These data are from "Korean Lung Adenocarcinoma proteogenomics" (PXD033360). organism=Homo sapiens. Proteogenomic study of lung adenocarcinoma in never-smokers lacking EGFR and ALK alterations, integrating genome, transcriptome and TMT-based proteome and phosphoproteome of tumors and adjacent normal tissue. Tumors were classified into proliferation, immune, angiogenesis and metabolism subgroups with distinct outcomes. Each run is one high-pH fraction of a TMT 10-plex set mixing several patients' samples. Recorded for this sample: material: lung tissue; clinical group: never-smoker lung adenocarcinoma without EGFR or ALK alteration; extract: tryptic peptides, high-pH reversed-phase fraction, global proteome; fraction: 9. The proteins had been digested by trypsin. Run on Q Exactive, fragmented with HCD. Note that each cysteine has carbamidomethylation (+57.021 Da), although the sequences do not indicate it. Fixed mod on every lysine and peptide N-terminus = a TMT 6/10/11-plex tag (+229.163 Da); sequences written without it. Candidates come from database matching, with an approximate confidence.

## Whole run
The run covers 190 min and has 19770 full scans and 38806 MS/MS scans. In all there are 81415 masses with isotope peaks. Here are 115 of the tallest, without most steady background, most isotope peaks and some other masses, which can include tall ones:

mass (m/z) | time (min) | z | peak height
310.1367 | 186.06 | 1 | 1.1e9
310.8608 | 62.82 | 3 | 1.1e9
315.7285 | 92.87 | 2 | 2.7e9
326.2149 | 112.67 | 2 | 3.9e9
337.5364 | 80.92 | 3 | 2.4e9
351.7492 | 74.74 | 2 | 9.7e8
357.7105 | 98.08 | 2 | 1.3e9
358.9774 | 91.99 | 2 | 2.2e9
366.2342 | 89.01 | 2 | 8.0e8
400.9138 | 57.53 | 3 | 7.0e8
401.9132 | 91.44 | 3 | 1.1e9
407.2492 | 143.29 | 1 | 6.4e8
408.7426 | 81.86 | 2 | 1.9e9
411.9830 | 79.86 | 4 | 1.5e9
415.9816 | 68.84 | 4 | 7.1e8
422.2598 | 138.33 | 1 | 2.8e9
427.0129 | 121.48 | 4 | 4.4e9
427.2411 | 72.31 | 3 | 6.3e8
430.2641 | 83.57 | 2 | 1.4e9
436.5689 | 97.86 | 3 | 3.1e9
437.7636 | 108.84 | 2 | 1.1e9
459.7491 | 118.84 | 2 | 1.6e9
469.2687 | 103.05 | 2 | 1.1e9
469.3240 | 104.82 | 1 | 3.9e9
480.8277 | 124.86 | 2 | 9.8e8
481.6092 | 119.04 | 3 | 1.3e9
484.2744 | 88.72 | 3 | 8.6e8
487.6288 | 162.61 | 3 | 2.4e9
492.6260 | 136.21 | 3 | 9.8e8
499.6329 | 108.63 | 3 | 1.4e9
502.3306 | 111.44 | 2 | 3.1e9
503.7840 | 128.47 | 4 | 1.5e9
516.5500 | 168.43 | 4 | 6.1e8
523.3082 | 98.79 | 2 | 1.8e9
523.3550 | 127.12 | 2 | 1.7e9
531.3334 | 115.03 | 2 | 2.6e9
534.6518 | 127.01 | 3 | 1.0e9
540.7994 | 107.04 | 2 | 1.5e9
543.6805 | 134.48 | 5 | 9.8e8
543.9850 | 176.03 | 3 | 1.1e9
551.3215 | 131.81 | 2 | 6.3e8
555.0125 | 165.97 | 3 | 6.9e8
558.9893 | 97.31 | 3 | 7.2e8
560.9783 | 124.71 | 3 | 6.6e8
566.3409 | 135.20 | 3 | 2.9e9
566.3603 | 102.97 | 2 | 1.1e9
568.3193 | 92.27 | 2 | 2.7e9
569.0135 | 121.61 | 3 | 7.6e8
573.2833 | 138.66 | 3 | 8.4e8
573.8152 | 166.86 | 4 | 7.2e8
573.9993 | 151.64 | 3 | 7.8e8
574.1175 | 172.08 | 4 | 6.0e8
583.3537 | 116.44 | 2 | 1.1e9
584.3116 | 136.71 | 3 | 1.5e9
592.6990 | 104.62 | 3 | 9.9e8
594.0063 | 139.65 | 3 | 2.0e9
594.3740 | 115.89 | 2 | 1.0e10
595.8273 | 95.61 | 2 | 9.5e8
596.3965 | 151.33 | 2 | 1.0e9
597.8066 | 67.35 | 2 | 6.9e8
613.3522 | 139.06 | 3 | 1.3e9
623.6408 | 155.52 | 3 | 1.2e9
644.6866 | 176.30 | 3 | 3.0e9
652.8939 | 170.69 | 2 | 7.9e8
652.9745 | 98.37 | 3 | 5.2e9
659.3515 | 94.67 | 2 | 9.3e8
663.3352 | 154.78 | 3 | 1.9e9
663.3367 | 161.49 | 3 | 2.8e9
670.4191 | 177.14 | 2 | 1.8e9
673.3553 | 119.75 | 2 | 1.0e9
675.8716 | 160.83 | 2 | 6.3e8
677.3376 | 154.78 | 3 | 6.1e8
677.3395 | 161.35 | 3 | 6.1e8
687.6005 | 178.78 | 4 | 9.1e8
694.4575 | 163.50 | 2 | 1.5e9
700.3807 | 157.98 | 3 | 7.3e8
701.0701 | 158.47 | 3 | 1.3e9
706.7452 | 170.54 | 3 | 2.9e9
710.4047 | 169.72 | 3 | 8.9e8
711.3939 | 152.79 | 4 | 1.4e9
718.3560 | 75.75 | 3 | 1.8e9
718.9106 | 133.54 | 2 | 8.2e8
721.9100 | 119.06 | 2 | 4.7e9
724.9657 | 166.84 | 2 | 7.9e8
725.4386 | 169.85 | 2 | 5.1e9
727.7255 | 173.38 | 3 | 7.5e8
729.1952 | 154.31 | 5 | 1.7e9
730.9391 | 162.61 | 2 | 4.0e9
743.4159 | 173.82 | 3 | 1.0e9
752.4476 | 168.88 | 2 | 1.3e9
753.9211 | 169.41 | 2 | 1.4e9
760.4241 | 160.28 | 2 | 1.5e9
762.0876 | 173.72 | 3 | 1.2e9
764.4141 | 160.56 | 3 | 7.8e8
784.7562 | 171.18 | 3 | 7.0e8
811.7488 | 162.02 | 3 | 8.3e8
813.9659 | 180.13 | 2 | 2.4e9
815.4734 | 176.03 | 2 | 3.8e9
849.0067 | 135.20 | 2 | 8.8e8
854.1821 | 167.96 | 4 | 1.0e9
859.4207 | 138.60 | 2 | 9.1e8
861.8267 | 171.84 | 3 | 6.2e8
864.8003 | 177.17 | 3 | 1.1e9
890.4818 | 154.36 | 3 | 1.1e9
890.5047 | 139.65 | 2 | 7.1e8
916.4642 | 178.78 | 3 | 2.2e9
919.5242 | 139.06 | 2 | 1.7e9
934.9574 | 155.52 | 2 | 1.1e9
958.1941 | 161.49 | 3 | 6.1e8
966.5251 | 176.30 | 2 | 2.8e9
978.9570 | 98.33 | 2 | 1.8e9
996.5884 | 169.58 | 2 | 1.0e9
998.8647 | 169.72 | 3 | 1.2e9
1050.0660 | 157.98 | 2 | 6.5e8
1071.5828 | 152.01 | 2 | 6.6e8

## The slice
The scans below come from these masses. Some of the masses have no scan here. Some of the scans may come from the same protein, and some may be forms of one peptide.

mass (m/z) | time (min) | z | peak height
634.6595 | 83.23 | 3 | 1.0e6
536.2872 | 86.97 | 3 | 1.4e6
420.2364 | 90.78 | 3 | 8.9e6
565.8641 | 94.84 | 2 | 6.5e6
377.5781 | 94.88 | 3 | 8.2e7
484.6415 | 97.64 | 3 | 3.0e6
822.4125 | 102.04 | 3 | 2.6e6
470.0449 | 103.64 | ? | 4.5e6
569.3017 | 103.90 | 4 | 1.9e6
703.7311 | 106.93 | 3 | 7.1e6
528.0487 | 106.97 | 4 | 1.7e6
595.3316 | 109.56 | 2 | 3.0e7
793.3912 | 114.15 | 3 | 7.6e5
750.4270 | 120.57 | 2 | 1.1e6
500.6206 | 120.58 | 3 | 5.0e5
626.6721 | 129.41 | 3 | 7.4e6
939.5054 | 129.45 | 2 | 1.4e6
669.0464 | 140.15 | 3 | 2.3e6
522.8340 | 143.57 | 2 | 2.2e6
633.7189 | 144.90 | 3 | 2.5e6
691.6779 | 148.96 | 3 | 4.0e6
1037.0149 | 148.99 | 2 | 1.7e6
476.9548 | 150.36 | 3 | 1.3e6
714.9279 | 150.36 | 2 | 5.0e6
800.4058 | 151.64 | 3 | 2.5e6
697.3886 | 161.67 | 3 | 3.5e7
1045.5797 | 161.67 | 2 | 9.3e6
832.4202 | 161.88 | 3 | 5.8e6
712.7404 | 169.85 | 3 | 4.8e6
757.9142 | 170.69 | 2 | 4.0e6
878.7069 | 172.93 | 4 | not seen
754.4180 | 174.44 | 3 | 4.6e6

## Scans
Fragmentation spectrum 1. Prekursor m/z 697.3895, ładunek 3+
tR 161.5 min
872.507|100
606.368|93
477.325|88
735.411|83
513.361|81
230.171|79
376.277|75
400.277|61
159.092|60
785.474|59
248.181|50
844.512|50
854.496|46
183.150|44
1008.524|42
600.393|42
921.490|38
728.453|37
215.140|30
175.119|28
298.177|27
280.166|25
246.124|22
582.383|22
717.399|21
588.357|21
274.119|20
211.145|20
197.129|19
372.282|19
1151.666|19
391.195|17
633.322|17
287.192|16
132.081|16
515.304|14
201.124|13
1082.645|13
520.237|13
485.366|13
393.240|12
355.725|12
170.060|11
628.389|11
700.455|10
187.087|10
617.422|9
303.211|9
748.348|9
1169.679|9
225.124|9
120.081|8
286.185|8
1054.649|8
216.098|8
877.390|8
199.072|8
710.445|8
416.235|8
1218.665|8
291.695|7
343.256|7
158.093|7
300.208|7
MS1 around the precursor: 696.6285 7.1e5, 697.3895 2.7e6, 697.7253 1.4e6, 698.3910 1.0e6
Labelled peaks:
159.09,imm(W)
183.15,int PL-CO
201.12,int LS
211.15,int PL
216.10,int SQ
230.17,tag ion
246.12,int SW-CO
274.12,int SW
280.17,int SPL-H2O
287.19,b(1)
298.18,int SPL
372.28,a(2)
376.28,y(1)
400.28,b(2)
477.33,y(2)
485.37,a(3)
513.36,b(3)
582.38,b(4)-H2O
588.36,y(3)-H2O
600.39,b(4)
606.37,y(3)
700.46,a(5)
710.45,b(5)-H2O
717.40,y(4)-H2O
728.45,b(5)
735.41,y(4)
785.47,b(6)
844.51,a(7)
854.50,b(7)-H2O
872.51,b(7)
921.49,y(5)
1008.52,y(6)
1054.65,a(9)
1082.65,b(9)
1151.67,b(10)-H2O
1169.68,b(10)
1218.67,y(8)
Call: GLLSQGSPLSWEETK
Certainty: high
Source protein: Glutamate--cysteine ligase catalytic subunit (GCLC, P48506)

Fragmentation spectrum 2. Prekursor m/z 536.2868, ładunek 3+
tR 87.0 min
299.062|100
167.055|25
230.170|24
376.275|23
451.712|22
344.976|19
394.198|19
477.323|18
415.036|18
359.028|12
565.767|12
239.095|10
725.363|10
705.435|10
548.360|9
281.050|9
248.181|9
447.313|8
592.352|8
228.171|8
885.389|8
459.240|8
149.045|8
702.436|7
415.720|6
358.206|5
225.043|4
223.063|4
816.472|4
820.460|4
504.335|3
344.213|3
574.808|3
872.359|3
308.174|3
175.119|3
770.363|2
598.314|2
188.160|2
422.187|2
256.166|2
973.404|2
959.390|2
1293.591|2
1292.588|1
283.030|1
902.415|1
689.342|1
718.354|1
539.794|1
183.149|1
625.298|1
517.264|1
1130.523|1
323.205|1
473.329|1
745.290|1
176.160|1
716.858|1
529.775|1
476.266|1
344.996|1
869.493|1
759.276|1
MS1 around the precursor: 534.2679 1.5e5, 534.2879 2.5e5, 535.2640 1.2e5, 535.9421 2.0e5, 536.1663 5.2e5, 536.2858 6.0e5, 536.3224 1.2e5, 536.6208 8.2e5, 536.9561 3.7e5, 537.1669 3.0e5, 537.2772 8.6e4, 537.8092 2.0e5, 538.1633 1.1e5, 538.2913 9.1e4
Labelled peaks:
230.17,tag ion
308.17,b(3)^2
344.21,b(1)
376.28,y(1)
394.20,b(5)^2
451.71,b(6)^2
459.24,b(2)
477.32,y(2)
565.77,b(8)^2
574.81,y(8)^2
592.35,y(3)
598.31,b(3)-NH3
705.44,y(4)
770.36,b(5)-NH3
820.46,y(5)
885.39,b(6)-NH3
902.42,b(6)
1130.52,b(8)
Call: NDRGN[+0.9840]DLDTK
Certainty: high
Source protein: Lipopolysaccharide-responsive and beige-like anchor protein (LRBA, P50851)

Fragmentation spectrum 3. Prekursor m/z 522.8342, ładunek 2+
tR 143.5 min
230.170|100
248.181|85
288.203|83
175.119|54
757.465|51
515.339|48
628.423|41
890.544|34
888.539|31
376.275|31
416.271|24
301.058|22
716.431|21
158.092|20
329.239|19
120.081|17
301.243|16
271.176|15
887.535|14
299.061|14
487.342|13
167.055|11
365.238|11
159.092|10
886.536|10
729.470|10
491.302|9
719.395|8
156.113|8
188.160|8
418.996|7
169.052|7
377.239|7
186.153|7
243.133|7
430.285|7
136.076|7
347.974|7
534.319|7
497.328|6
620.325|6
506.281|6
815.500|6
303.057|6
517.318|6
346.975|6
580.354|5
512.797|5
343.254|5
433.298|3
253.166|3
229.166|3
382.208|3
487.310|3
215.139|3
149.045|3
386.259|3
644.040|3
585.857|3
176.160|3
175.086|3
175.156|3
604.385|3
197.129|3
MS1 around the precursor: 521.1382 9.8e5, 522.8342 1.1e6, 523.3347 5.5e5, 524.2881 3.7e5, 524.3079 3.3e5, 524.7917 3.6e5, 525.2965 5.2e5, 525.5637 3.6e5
Labelled peaks:
158.09,y(1)-NH3
175.12,y(1)
215.14,int LE-CO
230.17,tag ion
243.13,int LE
271.18,y(2)-NH3
288.20,y(2)
301.24,a(1)
329.24,b(1)
416.27,b(2)
487.34,a(3)
497.33,b(3)-H2O
515.34,b(3)
628.42,b(4)
716.43,y(6)
729.47,a(5)
757.47,b(5)
Call: VSVLELR
Certainty: high
Source protein: Transmembrane protein 132A (TMEM132A, Q24JP5)

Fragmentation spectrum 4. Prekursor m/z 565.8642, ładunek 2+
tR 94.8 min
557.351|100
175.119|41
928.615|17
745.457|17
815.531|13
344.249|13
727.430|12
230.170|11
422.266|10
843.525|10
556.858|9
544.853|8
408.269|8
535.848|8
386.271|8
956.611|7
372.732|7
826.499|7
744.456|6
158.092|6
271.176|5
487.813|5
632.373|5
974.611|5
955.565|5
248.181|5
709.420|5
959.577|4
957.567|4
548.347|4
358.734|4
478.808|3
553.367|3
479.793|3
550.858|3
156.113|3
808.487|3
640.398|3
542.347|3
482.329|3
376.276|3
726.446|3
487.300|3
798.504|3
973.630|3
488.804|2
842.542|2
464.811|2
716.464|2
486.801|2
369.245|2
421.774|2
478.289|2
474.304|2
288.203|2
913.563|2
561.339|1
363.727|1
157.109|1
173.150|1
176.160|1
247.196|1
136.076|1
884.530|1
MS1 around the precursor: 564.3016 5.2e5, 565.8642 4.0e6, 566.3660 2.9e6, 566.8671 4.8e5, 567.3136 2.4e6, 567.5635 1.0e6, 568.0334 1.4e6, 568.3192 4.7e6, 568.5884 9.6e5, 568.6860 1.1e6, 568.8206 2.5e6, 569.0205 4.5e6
Labelled peaks:
157.11,y(1)-H2O
158.09,y(1)-NH3
175.12,y(1)
230.17,tag ion
271.18,y(2)-NH3
288.20,y(2)
363.73,b(5)-H2O^2
372.73,b(5)^2
386.27,b(1)
422.27,b(6)^2
474.30,y(4)
478.81,b(7)^2
482.33,b(2)-NH3
553.37,b(3)-NH3
556.86,precursor-H2O^2
557.35,precursor-NH3^2
561.34,y(5)
632.37,y(6)
640.40,b(4)-NH3
716.46,a(5)
726.45,b(5)-H2O
727.43,b(5)-NH3
744.46,b(5)
745.46,y(7)
815.53,a(6)
826.50,b(6)-NH3
843.53,b(6)
928.62,a(7)
956.61,b(7)
Call: RLASSVLR
Certainty: high
Source protein: Large ribosomal subunit protein eL19 (RPL19, P84098)

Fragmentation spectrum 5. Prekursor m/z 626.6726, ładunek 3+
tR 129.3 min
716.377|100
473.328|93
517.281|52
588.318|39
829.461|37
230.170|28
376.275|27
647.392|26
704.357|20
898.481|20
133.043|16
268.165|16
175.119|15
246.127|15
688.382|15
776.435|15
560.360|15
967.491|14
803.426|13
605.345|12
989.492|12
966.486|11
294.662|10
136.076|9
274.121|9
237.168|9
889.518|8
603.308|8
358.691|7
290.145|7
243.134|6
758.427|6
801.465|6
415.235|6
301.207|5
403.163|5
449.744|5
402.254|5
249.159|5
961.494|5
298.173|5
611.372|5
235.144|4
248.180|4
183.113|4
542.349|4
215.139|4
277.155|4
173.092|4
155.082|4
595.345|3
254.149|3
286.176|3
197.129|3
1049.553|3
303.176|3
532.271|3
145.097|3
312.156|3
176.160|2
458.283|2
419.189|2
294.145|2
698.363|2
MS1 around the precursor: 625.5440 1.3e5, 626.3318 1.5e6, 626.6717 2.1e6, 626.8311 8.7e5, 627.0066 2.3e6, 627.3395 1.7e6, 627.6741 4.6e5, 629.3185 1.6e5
Labelled peaks:
133.04,imm(C(cam))
215.14,int LE-CO
230.17,tag ion
237.17,y(2)^2
243.13,int LE
246.13,int LC-CO
274.12,int LC
301.21,b(1)
376.28,y(1)
402.25,b(2)
403.16,int CLE
473.33,y(2)
517.28,b(3)
542.35,y(3)-H2O
560.36,y(3)
588.32,b(4)
647.39,y(4)
688.38,a(5)
698.36,b(5)-H2O
716.38,b(5)
758.43,y(5)-H2O
776.44,y(5)
801.47,a(6)
829.46,b(6)
889.52,y(6)
961.49,a(7)
989.49,b(7)
1049.55,y(7)
Call: ATDAQLCLESSPK
Certainty: high
Source protein: Lipopolysaccharide-responsive and beige-like anchor protein (LRBA, P50851) (or a close relative)

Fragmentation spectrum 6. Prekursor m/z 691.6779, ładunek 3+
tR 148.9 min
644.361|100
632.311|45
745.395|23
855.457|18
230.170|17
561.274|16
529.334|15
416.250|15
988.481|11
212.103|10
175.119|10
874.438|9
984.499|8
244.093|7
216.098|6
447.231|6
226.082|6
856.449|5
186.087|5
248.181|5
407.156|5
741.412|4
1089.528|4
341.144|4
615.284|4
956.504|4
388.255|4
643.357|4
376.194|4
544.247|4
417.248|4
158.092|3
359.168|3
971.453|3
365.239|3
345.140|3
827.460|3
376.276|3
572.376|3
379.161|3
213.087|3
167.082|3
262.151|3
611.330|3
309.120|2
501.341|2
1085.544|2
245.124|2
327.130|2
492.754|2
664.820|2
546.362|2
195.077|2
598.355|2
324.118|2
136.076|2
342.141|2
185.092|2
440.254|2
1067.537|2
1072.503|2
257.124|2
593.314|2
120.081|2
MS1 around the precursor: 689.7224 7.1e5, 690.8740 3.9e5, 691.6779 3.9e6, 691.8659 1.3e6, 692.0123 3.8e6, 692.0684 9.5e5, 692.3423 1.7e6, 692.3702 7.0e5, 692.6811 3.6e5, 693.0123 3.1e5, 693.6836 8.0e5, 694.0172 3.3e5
Labelled peaks:
158.09,y(1)-NH3
175.12,y(1)
185.09,int DP-CO
186.09,int AN
212.10,int PN
213.09,int DP
216.10,int TN
226.08,int NE-H2O
230.17,tag ion
244.09,int NE
245.12,y(2)-NH3
257.12,int ANA
262.15,y(2)
327.13,int DPN
341.14,int PNE
345.14,int NET
359.17,y(3)-NH3
376.19,y(3)
388.26,a(1)
416.25,b(1)
447.23,y(4)
501.34,a(2)
529.33,b(2)
544.25,y(5)-NH3
561.27,y(5)
615.28,y(6)-NH3
632.31,y(6)
644.36,b(3)
741.41,b(4)
745.40,y(7)
827.46,a(5)
855.46,b(5)
874.44,y(8)
956.50,a(6)
971.45,y(9)-NH3
984.50,b(6)
988.48,y(9)
1067.54,b(7)-H2O
1072.50,y(10)-NH3
1085.54,b(7)
1089.53,y(10)
Call: WLDPNETNEIANANSR
Certainty: high
Source protein: Large ribosomal subunit protein eL19 (RPL19, P84098)

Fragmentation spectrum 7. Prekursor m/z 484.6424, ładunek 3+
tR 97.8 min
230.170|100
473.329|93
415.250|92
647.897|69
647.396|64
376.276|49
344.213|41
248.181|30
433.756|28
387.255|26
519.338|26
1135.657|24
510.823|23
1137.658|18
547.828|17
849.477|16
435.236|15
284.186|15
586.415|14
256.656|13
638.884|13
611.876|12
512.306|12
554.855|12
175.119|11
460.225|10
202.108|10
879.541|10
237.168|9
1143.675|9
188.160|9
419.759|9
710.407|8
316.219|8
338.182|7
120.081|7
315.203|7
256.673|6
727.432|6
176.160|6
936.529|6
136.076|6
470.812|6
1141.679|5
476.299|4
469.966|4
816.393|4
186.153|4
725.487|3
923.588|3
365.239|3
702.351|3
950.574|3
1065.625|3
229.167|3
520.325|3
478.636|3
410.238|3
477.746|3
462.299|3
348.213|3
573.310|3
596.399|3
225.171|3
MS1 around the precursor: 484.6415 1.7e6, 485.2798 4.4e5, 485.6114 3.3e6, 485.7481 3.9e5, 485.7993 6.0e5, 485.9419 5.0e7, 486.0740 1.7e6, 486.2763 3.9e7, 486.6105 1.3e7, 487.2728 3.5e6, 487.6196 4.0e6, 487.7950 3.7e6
Labelled peaks:
230.17,tag ion
237.17,y(2)^2
316.22,a(1)
344.21,b(1)
376.28,y(1)
387.26,a(2)
415.25,b(2)
433.76,b(6)^2
462.30,y(6)-NH3^2
470.81,y(6)^2
473.33,y(2)
478.64,precursor-H2O^3
510.82,y(7)-NH3^2
512.31,b(3)
519.34,y(7)^2
554.86,y(8)^2
586.42,y(3)
710.41,b(5)
725.49,y(4)-NH3
849.48,b(6)-NH3
923.59,y(6)-NH3
Call: NAPPTRLPK
Certainty: high
Source protein: Peptidyl-glycine alpha-amidating monooxygenase (PAM, P19021)

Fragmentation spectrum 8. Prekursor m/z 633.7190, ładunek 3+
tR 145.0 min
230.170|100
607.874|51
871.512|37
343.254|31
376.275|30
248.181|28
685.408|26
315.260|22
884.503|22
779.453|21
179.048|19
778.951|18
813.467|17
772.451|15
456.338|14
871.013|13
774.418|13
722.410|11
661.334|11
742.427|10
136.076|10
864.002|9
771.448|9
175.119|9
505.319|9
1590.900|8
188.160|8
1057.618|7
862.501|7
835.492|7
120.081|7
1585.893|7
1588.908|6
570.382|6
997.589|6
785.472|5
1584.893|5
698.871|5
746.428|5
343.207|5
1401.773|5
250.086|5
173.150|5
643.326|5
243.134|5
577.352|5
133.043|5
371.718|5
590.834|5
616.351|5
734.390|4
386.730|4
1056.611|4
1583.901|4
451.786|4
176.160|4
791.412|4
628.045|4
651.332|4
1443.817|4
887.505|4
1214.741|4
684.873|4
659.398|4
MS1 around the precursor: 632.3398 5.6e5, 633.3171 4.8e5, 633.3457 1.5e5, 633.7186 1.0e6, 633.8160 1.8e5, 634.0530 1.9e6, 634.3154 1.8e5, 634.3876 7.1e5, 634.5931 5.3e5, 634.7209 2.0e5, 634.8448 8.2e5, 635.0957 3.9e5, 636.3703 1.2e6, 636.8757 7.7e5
Labelled peaks:
230.17,tag ion
315.26,a(1)
343.25,b(1)
376.28,y(1)
386.73,y(4)-NH3^2
451.79,y(5)^2
456.34,b(2)
505.32,y(2)
570.38,b(3)
607.87,y(9)^2
616.35,y(3)-NH3
628.05,precursor-NH3^3
685.41,b(4)
722.41,y(11)^2
742.43,b(5)
772.45,y(4)-NH3
778.95,y(12)^2
779.45,y(12)^2 iso1
785.47,a(6)
813.47,b(6)
884.50,b(7)
997.59,b(8)
1214.74,y(9)
1443.82,y(11)
Call: IINDGAAILRQEK
Certainty: high
Source protein: Serine/threonine-protein phosphatase 2B catalytic subunit gamma isoform (PPP3CC, P48454)

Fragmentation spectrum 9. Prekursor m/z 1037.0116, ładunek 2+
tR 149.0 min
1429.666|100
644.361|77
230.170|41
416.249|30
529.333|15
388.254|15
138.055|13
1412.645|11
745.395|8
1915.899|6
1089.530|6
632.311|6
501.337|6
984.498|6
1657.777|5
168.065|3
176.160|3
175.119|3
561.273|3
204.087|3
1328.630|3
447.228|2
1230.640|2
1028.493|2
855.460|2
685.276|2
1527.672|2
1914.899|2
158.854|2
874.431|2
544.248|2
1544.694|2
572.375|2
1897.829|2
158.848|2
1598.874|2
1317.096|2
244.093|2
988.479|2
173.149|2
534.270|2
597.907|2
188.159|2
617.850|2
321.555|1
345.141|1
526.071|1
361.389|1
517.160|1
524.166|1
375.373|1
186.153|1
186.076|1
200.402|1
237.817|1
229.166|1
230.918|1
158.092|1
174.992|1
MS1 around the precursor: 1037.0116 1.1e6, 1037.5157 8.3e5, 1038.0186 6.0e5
Same neutral mass as scan 6, at another charge and at about the same time. Recurring here: scan 6's y(1), y(4), y(5), y(6), y(7), y(8), y(9) and y(10).
Labelled peaks:
158.09,y(1)-NH3
175.12,y(1)
230.17,tag ion
244.09,int NE
345.14,int NET
388.25,a(1)
416.25,b(1)
447.23,y(4)
501.34,a(2)
529.33,b(2)
544.25,y(5)-NH3
561.27,y(5)
632.31,y(6)
644.36,b(3)
685.28,int PNETNE
745.40,y(7)
855.46,b(5)
874.43,y(8)
984.50,b(6)
988.48,y(9)
1028.49,precursor-NH3^2
1089.53,y(10)
1328.63,b(9)
1412.65,y(13)-NH3
1429.67,y(13)
1527.67,y(14)-NH3
1544.69,y(14)
1657.78,y(15)
Call: WLDPNETNEIANANSR
Certainty: high
Source protein: Large ribosomal subunit protein eL19 (RPL19, P84098)

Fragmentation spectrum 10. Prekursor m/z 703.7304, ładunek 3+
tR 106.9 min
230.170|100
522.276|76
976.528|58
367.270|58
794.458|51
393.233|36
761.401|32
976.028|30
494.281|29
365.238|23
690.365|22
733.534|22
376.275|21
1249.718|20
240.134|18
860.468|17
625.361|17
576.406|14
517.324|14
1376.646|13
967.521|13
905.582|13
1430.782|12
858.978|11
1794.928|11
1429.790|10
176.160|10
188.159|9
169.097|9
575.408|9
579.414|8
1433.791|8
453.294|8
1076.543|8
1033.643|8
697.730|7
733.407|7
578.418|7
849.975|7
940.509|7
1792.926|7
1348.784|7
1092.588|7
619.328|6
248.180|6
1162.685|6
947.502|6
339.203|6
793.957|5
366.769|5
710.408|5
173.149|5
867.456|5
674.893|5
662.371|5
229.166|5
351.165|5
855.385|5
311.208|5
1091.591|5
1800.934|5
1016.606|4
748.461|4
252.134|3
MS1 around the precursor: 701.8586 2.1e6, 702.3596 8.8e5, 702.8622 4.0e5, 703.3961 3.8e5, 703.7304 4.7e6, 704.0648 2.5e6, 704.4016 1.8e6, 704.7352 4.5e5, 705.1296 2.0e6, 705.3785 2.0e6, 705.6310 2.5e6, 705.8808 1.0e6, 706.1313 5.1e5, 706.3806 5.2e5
Labelled peaks:
169.10,int PA
230.17,tag ion
240.13,int PAA
339.20,int PAAV
365.24,a(1)
367.27,y(2)^2
376.28,y(1)
393.23,b(1)
453.29,y(4)^2
494.28,a(2)
517.32,y(5)^2
522.28,b(2)
619.33,b(3)
625.36,y(7)^2
662.37,a(4)
674.89,y(8)^2
690.37,b(4)
697.73,precursor-H2O^3
710.41,y(9)^2
733.41,a(5)
733.53,y(2)
761.40,b(5)
794.46,y(11)^2
849.98,y(12)-H2O^2
858.98,y(12)^2
860.47,b(6)
867.46,b(12)^2
905.58,y(4)
947.50,b(7)
1016.61,y(5)-NH3
1033.64,y(5)
1076.54,b(8)
1162.69,y(6)
1249.72,y(7)
1348.78,y(8)
1376.65,b(11)
Call: YEPAAVSEQGDKK
Certainty: high
Source protein: Sodium/potassium-transporting ATPase subunit alpha-1 (ATP1A1, P05023)

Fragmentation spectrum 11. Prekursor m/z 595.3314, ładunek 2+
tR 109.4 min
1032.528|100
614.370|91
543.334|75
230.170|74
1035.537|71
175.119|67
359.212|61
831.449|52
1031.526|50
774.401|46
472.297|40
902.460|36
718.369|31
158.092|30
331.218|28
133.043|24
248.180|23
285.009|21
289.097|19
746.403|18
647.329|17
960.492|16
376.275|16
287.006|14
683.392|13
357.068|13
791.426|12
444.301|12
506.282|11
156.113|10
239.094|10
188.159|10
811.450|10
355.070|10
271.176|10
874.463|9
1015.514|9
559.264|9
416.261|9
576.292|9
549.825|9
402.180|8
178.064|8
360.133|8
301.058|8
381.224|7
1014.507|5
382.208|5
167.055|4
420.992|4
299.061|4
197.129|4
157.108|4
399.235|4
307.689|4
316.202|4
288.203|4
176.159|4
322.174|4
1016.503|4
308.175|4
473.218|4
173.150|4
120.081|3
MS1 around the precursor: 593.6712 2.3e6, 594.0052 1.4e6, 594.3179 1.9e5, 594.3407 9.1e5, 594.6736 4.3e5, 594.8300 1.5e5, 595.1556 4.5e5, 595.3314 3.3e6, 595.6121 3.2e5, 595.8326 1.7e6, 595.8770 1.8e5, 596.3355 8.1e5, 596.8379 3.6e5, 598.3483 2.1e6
Labelled peaks:
133.04,imm(C(cam))
157.11,y(1)-H2O
158.09,y(1)-NH3
175.12,y(1)
230.17,tag ion
271.18,y(2)-NH3
288.20,y(2)
289.10,int CQ
331.22,a(1)
359.21,b(1)
360.13,int ACQ
399.24,y(3)-NH3
402.18,int CQL
416.26,y(3)
444.30,a(2)
472.30,b(2)
473.22,int ACQL
543.33,b(3)
559.26,y(4)-NH3
576.29,y(4)
614.37,b(4)
647.33,y(5)
718.37,y(6)
746.40,a(5)
774.40,b(5)
831.45,y(7)
874.46,a(6)
902.46,b(6)
Call: ELAACQLR
Certainty: high
Source protein: Kinesin-1 heavy chain (KIF5B, P33176)

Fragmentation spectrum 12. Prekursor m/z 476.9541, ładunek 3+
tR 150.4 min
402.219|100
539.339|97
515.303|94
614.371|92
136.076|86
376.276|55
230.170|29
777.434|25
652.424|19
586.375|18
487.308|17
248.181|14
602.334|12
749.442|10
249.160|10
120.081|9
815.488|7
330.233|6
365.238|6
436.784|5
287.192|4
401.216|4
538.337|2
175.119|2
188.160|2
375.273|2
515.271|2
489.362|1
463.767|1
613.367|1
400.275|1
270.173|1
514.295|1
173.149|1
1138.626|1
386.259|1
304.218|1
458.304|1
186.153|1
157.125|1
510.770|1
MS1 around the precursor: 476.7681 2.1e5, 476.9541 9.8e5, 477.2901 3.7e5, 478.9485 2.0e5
Labelled peaks:
136.08,imm(Y)
230.17,tag ion
270.17,y(2)^2
287.19,b(1)
376.28,y(1)
402.22,b(2)
487.31,a(3)
515.30,b(3)
539.34,y(2)
586.38,a(4)
614.37,b(4)
652.42,y(3)
749.44,a(5)
777.43,b(5)
815.49,y(4)
Call: GDIVYIYK
Certainty: high
Source protein: Sorbin and SH3 domain-containing protein 1 (SORBS1, Q9BX66)

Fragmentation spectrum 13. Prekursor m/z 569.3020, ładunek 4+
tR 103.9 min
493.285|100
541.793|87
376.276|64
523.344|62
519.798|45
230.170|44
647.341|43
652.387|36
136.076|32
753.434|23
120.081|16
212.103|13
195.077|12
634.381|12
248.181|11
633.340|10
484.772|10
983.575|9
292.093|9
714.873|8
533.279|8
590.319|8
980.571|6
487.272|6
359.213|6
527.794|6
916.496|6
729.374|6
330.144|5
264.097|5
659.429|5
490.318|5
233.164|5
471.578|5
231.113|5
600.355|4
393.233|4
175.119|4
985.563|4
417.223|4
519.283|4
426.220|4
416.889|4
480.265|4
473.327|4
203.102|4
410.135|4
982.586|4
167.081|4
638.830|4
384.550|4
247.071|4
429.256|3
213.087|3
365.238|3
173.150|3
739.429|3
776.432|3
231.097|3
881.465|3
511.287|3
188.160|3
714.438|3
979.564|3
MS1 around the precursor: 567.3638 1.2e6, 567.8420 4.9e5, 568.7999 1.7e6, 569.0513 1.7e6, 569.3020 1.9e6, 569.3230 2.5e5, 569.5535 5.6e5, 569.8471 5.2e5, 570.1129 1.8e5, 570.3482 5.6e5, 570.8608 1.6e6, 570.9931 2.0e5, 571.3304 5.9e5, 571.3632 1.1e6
Labelled peaks:
120.08,imm(F)
136.08,imm(Y)
230.17,tag ion
359.21,b(1)
376.28,y(1)
487.27,b(2)
523.34,y(2)
600.36,b(3)
634.38,y(3)-H2O
652.39,y(3)
739.43,b(4)-NH3
753.43,y(4)
916.50,y(5)
Call: EQIREM[+15.9949]NPNYTEFK isolated at M+1
Certainty: medium
Next best: EQIREMNP[+15.9949]NYTEFK isolated at M+1 [very low]
The doubt is over which residue is modified.
Source protein: Glycogen synthase kinase-3 beta (GSK3B, P49841) (or a close relative)

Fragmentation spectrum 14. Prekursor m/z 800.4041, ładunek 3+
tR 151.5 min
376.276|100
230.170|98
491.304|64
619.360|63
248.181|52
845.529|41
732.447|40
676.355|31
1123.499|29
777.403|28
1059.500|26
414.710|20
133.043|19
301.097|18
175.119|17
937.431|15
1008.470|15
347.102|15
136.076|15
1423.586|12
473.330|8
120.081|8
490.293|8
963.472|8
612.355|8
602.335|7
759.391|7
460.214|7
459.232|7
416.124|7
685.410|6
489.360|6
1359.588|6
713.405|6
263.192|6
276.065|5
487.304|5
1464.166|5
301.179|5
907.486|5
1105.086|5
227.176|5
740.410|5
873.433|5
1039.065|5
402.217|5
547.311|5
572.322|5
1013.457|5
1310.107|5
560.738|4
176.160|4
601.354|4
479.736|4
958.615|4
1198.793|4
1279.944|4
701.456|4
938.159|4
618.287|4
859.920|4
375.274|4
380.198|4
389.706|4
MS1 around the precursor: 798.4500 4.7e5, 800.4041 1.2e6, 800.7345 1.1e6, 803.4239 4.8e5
Labelled peaks:
133.04,imm(C(cam))
227.18,int IL
230.17,tag ion
276.07,int DC
301.18,y(3)-H2O^2
347.10,int CAD
376.28,y(1)
490.29,b(2)
491.30,y(2)
547.31,b(3)
601.35,y(3)-H2O
602.34,y(3)-NH3
612.36,b(4)-CH4SO
619.36,y(3)
676.36,b(4)
713.41,b(5)-CH4SO
732.45,y(4)
759.39,b(5)-H2O
777.40,b(5)
845.53,y(5)
873.43,b(6)-CH4SO
937.43,b(6)
958.62,y(6)
1008.47,b(7)
1059.50,b(8)-CH4SO
1123.50,b(8)
1423.59,b(11)-H2O
Call: M[+15.9949]LGETCADCGTILLQDK
Certainty: high
Source protein: Protein ZNRD2 (ZNRD2, O60232)

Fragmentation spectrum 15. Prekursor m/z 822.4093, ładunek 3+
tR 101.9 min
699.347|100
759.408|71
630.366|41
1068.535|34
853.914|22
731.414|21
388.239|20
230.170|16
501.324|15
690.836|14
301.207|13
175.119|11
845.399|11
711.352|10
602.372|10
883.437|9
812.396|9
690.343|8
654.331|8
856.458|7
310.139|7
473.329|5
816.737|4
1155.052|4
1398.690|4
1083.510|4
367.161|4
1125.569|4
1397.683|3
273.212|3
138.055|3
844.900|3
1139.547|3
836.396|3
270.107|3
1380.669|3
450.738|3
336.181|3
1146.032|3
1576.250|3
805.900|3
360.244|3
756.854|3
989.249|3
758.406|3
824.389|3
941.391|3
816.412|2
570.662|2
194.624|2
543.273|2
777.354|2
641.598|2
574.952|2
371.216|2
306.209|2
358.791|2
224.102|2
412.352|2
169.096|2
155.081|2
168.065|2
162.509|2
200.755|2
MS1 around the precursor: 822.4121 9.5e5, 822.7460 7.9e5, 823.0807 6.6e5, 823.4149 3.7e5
Labelled peaks:
155.08,int GP
175.12,y(1)
194.62,y(3)^2
230.17,tag ion
270.11,int PDG
273.21,a(1)
301.21,b(1)
310.14,int PPD
336.18,y(6)^2
360.24,a(2)
367.16,int PPDG
371.22,y(3)-NH3
388.24,b(2)
450.74,y(9)^2
473.33,a(3)
501.32,b(3)
543.27,y(11)^2
602.37,a(4)
630.37,b(4)
654.33,y(6)-NH3
690.34,y(15)-H2O^2
690.84,y(15)-NH3^2
699.35,y(15)^2
711.35,y(7)-NH3
731.41,a(5)
756.85,y(16)^2
759.41,b(5)
812.40,y(8)-NH3
816.41,precursor-H2O^3
816.74,precursor-NH3^3
844.90,y(18)-H2O^2
845.40,y(18)-NH3^2
853.91,y(18)^2
856.46,b(6)
883.44,y(9)-NH3
1068.54,b(8)
1125.57,b(9)
1139.55,y(12)-NH3
1380.67,b(12)
1397.68,y(15)
1398.69,y(15) iso1
Call: ASLEEPPDGPSAGQATGPGEGRR
Certainty: high
Source protein: Phosphatidylserine synthase 2 (PTDSS2, Q9BVG9)

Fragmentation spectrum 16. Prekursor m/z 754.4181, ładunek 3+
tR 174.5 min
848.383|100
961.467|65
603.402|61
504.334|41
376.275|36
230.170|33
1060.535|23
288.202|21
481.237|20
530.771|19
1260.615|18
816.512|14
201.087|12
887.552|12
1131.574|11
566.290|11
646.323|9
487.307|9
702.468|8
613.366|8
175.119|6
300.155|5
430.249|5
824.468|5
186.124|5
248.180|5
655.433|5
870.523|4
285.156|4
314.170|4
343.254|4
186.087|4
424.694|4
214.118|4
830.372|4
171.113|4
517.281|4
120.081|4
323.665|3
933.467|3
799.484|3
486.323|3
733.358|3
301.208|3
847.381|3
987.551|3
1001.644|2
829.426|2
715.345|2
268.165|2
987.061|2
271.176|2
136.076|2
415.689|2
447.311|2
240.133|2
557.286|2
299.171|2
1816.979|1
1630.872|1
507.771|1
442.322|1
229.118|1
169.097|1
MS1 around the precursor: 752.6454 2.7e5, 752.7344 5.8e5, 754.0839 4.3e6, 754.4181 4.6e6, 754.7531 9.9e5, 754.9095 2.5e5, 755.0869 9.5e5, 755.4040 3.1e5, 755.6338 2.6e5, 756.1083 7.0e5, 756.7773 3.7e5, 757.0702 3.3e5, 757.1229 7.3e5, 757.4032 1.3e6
Labelled peaks:
171.11,int VA
186.09,int AN
186.12,int NV-CO
201.09,int AE
214.12,int NV
229.12,int DL
230.17,tag ion
285.16,int ANV
299.17,int IAN
300.16,int VAE
301.21,b(1)
314.17,int AEI
376.28,y(1)
430.25,b(2)
486.32,y(2)-H2O
487.31,y(2)-NH3
504.33,y(2)
517.28,b(3)
603.40,y(3)
646.32,b(4)
702.47,y(4)
715.35,b(5)-H2O
733.36,b(5)
799.48,y(5)-NH3
816.51,y(5)
830.37,b(6)-H2O
848.38,b(6)
870.52,y(6)-NH3
887.55,y(6)
933.47,a(7)
961.47,b(7)
1060.54,b(8)
1131.57,b(9)
1260.62,b(10)
Call: AESESDLVAEIANVVQK isolated at M+1
Certainty: high
Source protein: Peptidyl-glycine alpha-amidating monooxygenase (PAM, P19021)

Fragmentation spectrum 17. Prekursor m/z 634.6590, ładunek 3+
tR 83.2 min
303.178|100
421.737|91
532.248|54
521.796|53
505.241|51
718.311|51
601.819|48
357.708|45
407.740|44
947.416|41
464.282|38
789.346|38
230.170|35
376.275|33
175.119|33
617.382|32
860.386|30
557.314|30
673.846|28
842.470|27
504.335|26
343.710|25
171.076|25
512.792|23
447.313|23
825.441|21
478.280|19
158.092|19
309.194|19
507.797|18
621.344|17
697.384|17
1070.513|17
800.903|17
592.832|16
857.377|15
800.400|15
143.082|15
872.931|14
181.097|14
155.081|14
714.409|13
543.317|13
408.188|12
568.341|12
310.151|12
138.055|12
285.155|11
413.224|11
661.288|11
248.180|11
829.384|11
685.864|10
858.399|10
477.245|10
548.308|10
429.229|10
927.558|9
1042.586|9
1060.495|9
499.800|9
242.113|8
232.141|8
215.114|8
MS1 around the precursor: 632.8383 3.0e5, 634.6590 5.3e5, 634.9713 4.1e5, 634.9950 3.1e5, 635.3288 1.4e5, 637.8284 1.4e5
Labelled peaks:
143.08,int AA
158.09,y(1)-NH3
175.12,y(1)
215.11,y(2)-NH3
230.17,tag ion
232.14,y(2)
303.18,y(3)
357.71,b(4)^2
413.22,b(5)-NH3^2
421.74,b(5)^2
478.28,b(6)^2
512.79,b(7)-H2O^2
521.80,b(7)^2
532.25,y(6)
548.31,b(8)-H2O^2
557.31,b(8)^2
568.34,b(3)-NH3
592.83,b(9)^2
621.34,b(10)^2
661.29,y(7)
685.86,b(11)^2
697.38,b(4)-NH3
714.41,b(4)
718.31,y(8)
789.35,y(9)
800.40,b(14)^2
800.90,b(14)^2 iso1
825.44,b(5)-NH3
842.47,b(5)
860.39,y(10)
947.42,y(11)
1042.59,b(7)
1060.50,y(12)
Call: RQAEQLSAAGEGGDAGR
Certainty: high
Source protein: RNA-binding protein PNO1 (PNO1, Q9NRX1)

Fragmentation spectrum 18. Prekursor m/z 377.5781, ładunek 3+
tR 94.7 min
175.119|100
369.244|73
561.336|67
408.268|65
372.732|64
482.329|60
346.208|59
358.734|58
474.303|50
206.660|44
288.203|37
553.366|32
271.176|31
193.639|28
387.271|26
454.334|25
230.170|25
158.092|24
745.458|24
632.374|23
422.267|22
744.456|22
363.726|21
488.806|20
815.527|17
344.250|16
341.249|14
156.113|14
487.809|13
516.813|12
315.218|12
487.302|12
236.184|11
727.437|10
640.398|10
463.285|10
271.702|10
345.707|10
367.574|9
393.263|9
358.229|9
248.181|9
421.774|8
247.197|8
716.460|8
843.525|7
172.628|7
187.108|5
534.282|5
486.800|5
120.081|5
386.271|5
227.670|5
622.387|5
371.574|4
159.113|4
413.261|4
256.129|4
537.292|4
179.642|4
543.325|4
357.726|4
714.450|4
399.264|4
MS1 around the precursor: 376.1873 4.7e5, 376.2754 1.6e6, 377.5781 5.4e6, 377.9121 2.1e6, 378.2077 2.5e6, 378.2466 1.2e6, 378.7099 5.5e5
The same neutral mass as scan 4, at another charge and at about the same time. The peaks in common include scan 4's b(6), b(6)^2, y(1), y(2), y(4), y(5), y(6) and y(7).
Labelled peaks:
158.09,y(1)-NH3
159.11,int SV-CO
175.12,y(1)
187.11,int SV
193.64,b(1)^2
230.17,tag ion
271.18,y(2)-NH3
288.20,y(2)
363.73,b(5)-H2O^2
371.57,precursor-H2O^3
372.73,b(5)^2
386.27,b(1)
387.27,y(3)
413.26,b(6)-H2O^2
422.27,b(6)^2
474.30,y(4)
482.33,b(2)-NH3
543.33,y(5)-H2O
553.37,b(3)-NH3
561.34,y(5)
632.37,y(6)
640.40,b(4)-NH3
716.46,a(5)
744.46,b(5)
745.46,y(7)
815.53,a(6)
843.53,b(6)
Call: RLASSVLR
Certainty: high
Source protein: Large ribosomal subunit protein eL19 (RPL19, P84098)

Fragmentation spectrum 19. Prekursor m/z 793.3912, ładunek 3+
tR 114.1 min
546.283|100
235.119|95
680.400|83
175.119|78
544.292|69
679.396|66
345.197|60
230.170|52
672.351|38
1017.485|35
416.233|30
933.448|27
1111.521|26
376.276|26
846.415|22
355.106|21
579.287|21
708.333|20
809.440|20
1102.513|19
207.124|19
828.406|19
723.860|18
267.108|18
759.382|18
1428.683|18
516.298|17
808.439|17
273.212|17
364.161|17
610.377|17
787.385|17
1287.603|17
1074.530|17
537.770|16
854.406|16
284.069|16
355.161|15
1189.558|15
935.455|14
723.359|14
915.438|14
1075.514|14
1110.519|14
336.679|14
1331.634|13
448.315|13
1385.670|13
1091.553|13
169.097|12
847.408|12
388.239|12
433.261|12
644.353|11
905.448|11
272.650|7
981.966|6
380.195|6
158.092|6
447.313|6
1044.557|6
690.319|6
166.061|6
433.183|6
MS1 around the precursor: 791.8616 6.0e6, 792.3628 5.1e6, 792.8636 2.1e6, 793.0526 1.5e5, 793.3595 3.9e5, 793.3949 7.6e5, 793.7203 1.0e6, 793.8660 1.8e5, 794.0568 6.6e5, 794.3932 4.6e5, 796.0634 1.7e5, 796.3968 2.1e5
Labelled peaks:
158.09,y(1)-NH3
169.10,int PA
175.12,y(1)
230.17,tag ion
345.20,b(1)
355.16,int PAAD
388.24,a(2)
416.23,b(2)
516.30,a(3)
537.77,y(8)-NH3^2
544.29,b(3)
546.28,y(8)^2
579.29,y(4)
644.35,a(4)
672.35,b(4)
690.32,y(5)-H2O
708.33,y(5)
723.36,y(12)^2
723.86,y(12)^2 iso1
759.38,b(5)
787.39,precursor-H2O^3
828.41,b(6)-H2O
846.42,b(6)
847.41,y(6)-NH3
905.45,a(7)
915.44,b(7)-H2O
933.45,b(7)
981.97,y(17)^2
1017.49,y(18)^2
1074.53,y(8)-NH3
1091.55,y(8)
1189.56,y(9)-NH3
1287.60,b(11)
1331.63,y(11)-NH3
1428.68,y(12)-NH3
Call: DAQQSSSPAADNLREQFER
Certainty: high
Source protein: Ubiquitin conjugation factor E4 A (UBE4A, Q14139)

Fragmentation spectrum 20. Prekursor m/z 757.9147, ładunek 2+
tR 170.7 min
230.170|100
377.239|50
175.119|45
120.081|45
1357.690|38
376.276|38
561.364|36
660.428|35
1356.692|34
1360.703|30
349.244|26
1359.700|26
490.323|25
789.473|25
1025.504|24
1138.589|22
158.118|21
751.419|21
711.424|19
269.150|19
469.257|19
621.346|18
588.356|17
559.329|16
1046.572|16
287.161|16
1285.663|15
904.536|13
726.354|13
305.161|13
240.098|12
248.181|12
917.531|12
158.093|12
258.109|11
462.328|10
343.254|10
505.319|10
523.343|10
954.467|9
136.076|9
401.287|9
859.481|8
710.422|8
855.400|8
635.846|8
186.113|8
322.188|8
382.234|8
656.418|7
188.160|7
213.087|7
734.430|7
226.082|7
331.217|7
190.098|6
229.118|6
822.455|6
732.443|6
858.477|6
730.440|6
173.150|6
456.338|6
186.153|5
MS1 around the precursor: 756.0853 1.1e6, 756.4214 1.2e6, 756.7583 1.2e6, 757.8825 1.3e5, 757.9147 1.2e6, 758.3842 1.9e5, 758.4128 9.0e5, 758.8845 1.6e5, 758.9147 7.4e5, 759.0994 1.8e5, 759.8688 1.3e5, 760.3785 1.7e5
Labelled peaks:
120.08,imm(F)
158.09,y(1)-NH3
175.12,y(1)
229.12,int VE
230.17,tag ion
240.10,int EQ-H2O
258.11,int EQ
305.16,y(2)-NH3
322.19,y(2)
349.24,a(1)
377.24,b(1)
462.33,a(2)
469.26,y(3)
490.32,b(2)
561.36,b(3)
660.43,b(4)
726.35,y(5)
789.47,b(5)
855.40,y(6)
917.53,b(6)
954.47,y(7)
1025.50,y(8)
1046.57,b(7)
1138.59,y(9)
Call: FIAVEQEFFR
Certainty: high
Source protein: Epididymis-specific alpha-mannosidase (MAN2B2, Q9Y2E5)
Likely also present: LYDILGVPPGASENELK, charge 3, m/z 758.43; its peaks: y(1) 376.28, b(3) 621.35, y(4) 732.44, b(4) 734.43, b(6) 904.54

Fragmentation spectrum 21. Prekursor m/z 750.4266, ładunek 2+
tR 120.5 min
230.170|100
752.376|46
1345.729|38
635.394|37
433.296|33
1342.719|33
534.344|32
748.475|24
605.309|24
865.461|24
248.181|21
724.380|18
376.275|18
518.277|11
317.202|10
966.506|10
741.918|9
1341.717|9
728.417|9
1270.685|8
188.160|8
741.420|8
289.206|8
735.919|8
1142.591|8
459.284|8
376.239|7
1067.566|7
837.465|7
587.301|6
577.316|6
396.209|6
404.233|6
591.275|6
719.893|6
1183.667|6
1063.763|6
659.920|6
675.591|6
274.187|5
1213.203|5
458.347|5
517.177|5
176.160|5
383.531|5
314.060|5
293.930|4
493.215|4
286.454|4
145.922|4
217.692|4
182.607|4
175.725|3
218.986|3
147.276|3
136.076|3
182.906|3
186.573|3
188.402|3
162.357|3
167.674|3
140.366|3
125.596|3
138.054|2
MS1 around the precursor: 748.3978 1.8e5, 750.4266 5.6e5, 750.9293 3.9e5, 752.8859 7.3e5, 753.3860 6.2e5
Labelled peaks:
230.17,tag ion
289.21,a(1)
317.20,b(1)
376.24,a(2)
376.28,y(1)
404.23,b(2)
433.30,y(2)
518.28,b(3)
534.34,y(3)
577.32,a(4)
587.30,b(4)-H2O
605.31,b(4)
635.39,y(4)
724.38,a(5)
741.42,precursor-H2O^2
741.92,precursor-NH3^2
748.48,y(5)
752.38,b(5)
837.47,a(6)
865.46,b(6)
966.51,b(7)
Call: SSNSFITTGK
Certainty: high
Source protein: Lipopolysaccharide-responsive and beige-like anchor protein (LRBA, P50851)

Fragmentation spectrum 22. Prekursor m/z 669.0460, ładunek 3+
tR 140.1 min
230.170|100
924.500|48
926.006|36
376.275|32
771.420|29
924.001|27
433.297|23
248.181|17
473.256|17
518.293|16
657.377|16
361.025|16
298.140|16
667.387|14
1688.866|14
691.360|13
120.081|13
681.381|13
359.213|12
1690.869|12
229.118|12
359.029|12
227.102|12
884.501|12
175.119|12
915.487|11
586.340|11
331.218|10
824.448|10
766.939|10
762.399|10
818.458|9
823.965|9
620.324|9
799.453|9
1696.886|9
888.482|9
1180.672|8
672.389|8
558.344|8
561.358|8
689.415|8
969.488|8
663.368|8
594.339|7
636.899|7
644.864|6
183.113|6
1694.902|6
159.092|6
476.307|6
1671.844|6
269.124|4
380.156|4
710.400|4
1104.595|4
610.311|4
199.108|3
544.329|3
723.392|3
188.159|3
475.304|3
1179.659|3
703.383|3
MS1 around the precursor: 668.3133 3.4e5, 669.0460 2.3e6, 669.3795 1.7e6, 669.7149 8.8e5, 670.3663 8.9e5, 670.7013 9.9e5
Labelled peaks:
120.08,imm(F)
230.17,tag ion
331.22,a(1)
359.21,b(1)
376.28,y(1)
433.30,y(2)
473.26,b(2)
544.33,y(3)-NH3
558.34,a(3)
561.36,y(3)
586.34,b(3)
594.34,b(8)^2
657.38,b(4)
663.37,precursor-NH3^3
672.39,y(4)-NH3
689.42,y(4)
710.40,y(10)^2
766.94,y(11)^2
771.42,b(5)
818.46,y(5)
823.97,y(12)^2
884.50,b(6)
1104.60,y(7)-NH3
Call: ENLANIFREQQGK
Certainty: high
Source protein: Lipopolysaccharide-responsive and beige-like anchor protein (LRBA, P50851)

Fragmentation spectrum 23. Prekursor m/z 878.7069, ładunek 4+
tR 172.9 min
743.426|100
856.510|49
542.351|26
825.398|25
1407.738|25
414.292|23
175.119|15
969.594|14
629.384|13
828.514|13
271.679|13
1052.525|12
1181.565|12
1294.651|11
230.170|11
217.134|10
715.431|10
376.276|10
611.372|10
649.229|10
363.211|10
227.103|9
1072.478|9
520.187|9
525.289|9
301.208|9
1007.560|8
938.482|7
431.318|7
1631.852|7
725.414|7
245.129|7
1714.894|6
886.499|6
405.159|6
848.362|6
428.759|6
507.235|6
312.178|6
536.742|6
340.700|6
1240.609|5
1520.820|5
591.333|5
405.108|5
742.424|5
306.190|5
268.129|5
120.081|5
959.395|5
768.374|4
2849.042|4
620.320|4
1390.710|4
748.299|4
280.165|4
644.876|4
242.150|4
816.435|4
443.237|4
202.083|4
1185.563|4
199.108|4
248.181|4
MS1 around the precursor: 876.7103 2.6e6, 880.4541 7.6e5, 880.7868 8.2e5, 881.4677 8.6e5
Labelled peaks:
120.08,imm(F)
175.12,y(1)
202.08,int SN
217.13,int PF-CO
230.17,tag ion
242.15,int LQ
245.13,int PF
301.21,b(1)
312.18,y(2)
405.11,int CDE
405.16,int PFC
414.29,b(2)
520.19,int PFCD
525.29,y(4)
542.35,b(3)
611.37,b(4)-H2O
629.38,b(4)
649.23,int PFCDE
715.43,a(5)
725.41,b(5)-H2O
743.43,b(5)
748.30,int PFCDEV
768.37,y(6)
816.44,y(14)-NH3^2
825.40,y(7)
828.51,a(6)
856.51,b(6)
938.48,y(8)
969.59,b(7)
1052.53,y(9)
1181.57,y(10)
1294.65,y(11)
1390.71,y(12)-NH3
1407.74,y(12)
1520.82,y(13)
1631.85,y(14)-NH3
Call: ALQSNIIPFCDEVM[+15.9949]QLLLENLGNENVHR
Certainty: fairly high
Source protein: Importin subunit beta-1 (KPNB1, Q14974)

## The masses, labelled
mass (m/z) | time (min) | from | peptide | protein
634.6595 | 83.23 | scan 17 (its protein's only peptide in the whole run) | RQAEQLSAAGEGGDAGR | PNO1 (rests on one peptide)
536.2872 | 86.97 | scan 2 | NDRGN[+0.9840]DLDTK | LRBA
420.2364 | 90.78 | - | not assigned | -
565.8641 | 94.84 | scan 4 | RLASSVLR | RPL19
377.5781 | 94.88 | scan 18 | RLASSVLR | RPL19
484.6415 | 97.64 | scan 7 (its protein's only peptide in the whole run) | NAPPTRLPK | PAM (rests on one peptide)
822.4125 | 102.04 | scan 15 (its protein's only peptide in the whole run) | ASLEEPPDGPSAGQATGPGEGRR | PTDSS2 (rests on one peptide)
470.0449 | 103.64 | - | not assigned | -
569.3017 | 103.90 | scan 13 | EQIREM[+15.9949]NPNYTEFK isolated at M+1 (site uncertain) | GSK3B (or a close relative)
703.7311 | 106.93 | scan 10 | YEPAAVSEQGDKK | ATP1A1
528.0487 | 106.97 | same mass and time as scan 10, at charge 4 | YEPAAVSEQGDKK | ATP1A1
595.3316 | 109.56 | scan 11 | ELAACQLR | KIF5B
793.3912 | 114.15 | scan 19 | DAQQSSSPAADNLREQFER | UBE4A
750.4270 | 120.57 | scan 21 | SSNSFITTGK | LRBA
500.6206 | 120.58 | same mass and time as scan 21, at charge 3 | SSNSFITTGK | LRBA
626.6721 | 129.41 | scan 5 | ATDAQLCLESSPK | LRBA (or a close relative)
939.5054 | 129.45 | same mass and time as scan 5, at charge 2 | ATDAQLCLESSPK | LRBA (or a close relative)
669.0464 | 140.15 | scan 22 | ENLANIFREQQGK | LRBA
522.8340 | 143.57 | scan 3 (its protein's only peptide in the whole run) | VSVLELR | TMEM132A (rests on one peptide)
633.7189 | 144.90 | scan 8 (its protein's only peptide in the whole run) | IINDGAAILRQEK | PPP3CC (rests on one peptide)
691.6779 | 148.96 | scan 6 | WLDPNETNEIANANSR | RPL19
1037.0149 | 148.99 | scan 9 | WLDPNETNEIANANSR | RPL19
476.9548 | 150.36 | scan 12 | GDIVYIYK | SORBS1
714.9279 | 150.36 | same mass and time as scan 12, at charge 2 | GDIVYIYK | SORBS1
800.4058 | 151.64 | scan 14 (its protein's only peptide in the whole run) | M[+15.9949]LGETCADCGTILLQDK | ZNRD2 (rests on one peptide)
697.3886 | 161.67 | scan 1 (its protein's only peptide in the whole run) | GLLSQGSPLSWEETK | GCLC (rests on one peptide)
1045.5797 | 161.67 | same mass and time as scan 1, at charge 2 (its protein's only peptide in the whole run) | GLLSQGSPLSWEETK | GCLC (rests on one peptide)
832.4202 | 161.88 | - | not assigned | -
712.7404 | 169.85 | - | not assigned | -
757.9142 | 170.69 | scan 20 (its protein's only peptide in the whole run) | FIAVEQEFFR | MAN2B2 (rests on one peptide)
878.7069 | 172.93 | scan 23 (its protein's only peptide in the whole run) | ALQSNIIPFCDEVM[+15.9949]QLLLENLGNENVHR | KPNB1 (rests on one peptide)
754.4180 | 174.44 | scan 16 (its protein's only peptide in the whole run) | AESESDLVAEIANVVQK isolated at M+1 | PAM (rests on one peptide)

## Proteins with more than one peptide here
- Scans 2, 5, 21 and 22: 4 peptides of Lipopolysaccharide-responsive and beige-like anchor protein (LRBA, P50851). These scans cover residues 425-437, 930-942, 1061-1070 and 1656-1665 of its 2863 residues. 1 of the peptides could also come from a close relative.
- Scans 4, 6, 9 and 18: 2 peptides of Large ribosomal subunit protein eL19 (RPL19, P84098). These scans cover residues 9-16 and 23-38 of its 196 residues.
- Scans 7 and 16: 2 peptides of Peptidyl-glycine alpha-amidating monooxygenase (PAM, P19021). These scans cover residues 139-147 and 416-432 of its 973 residues.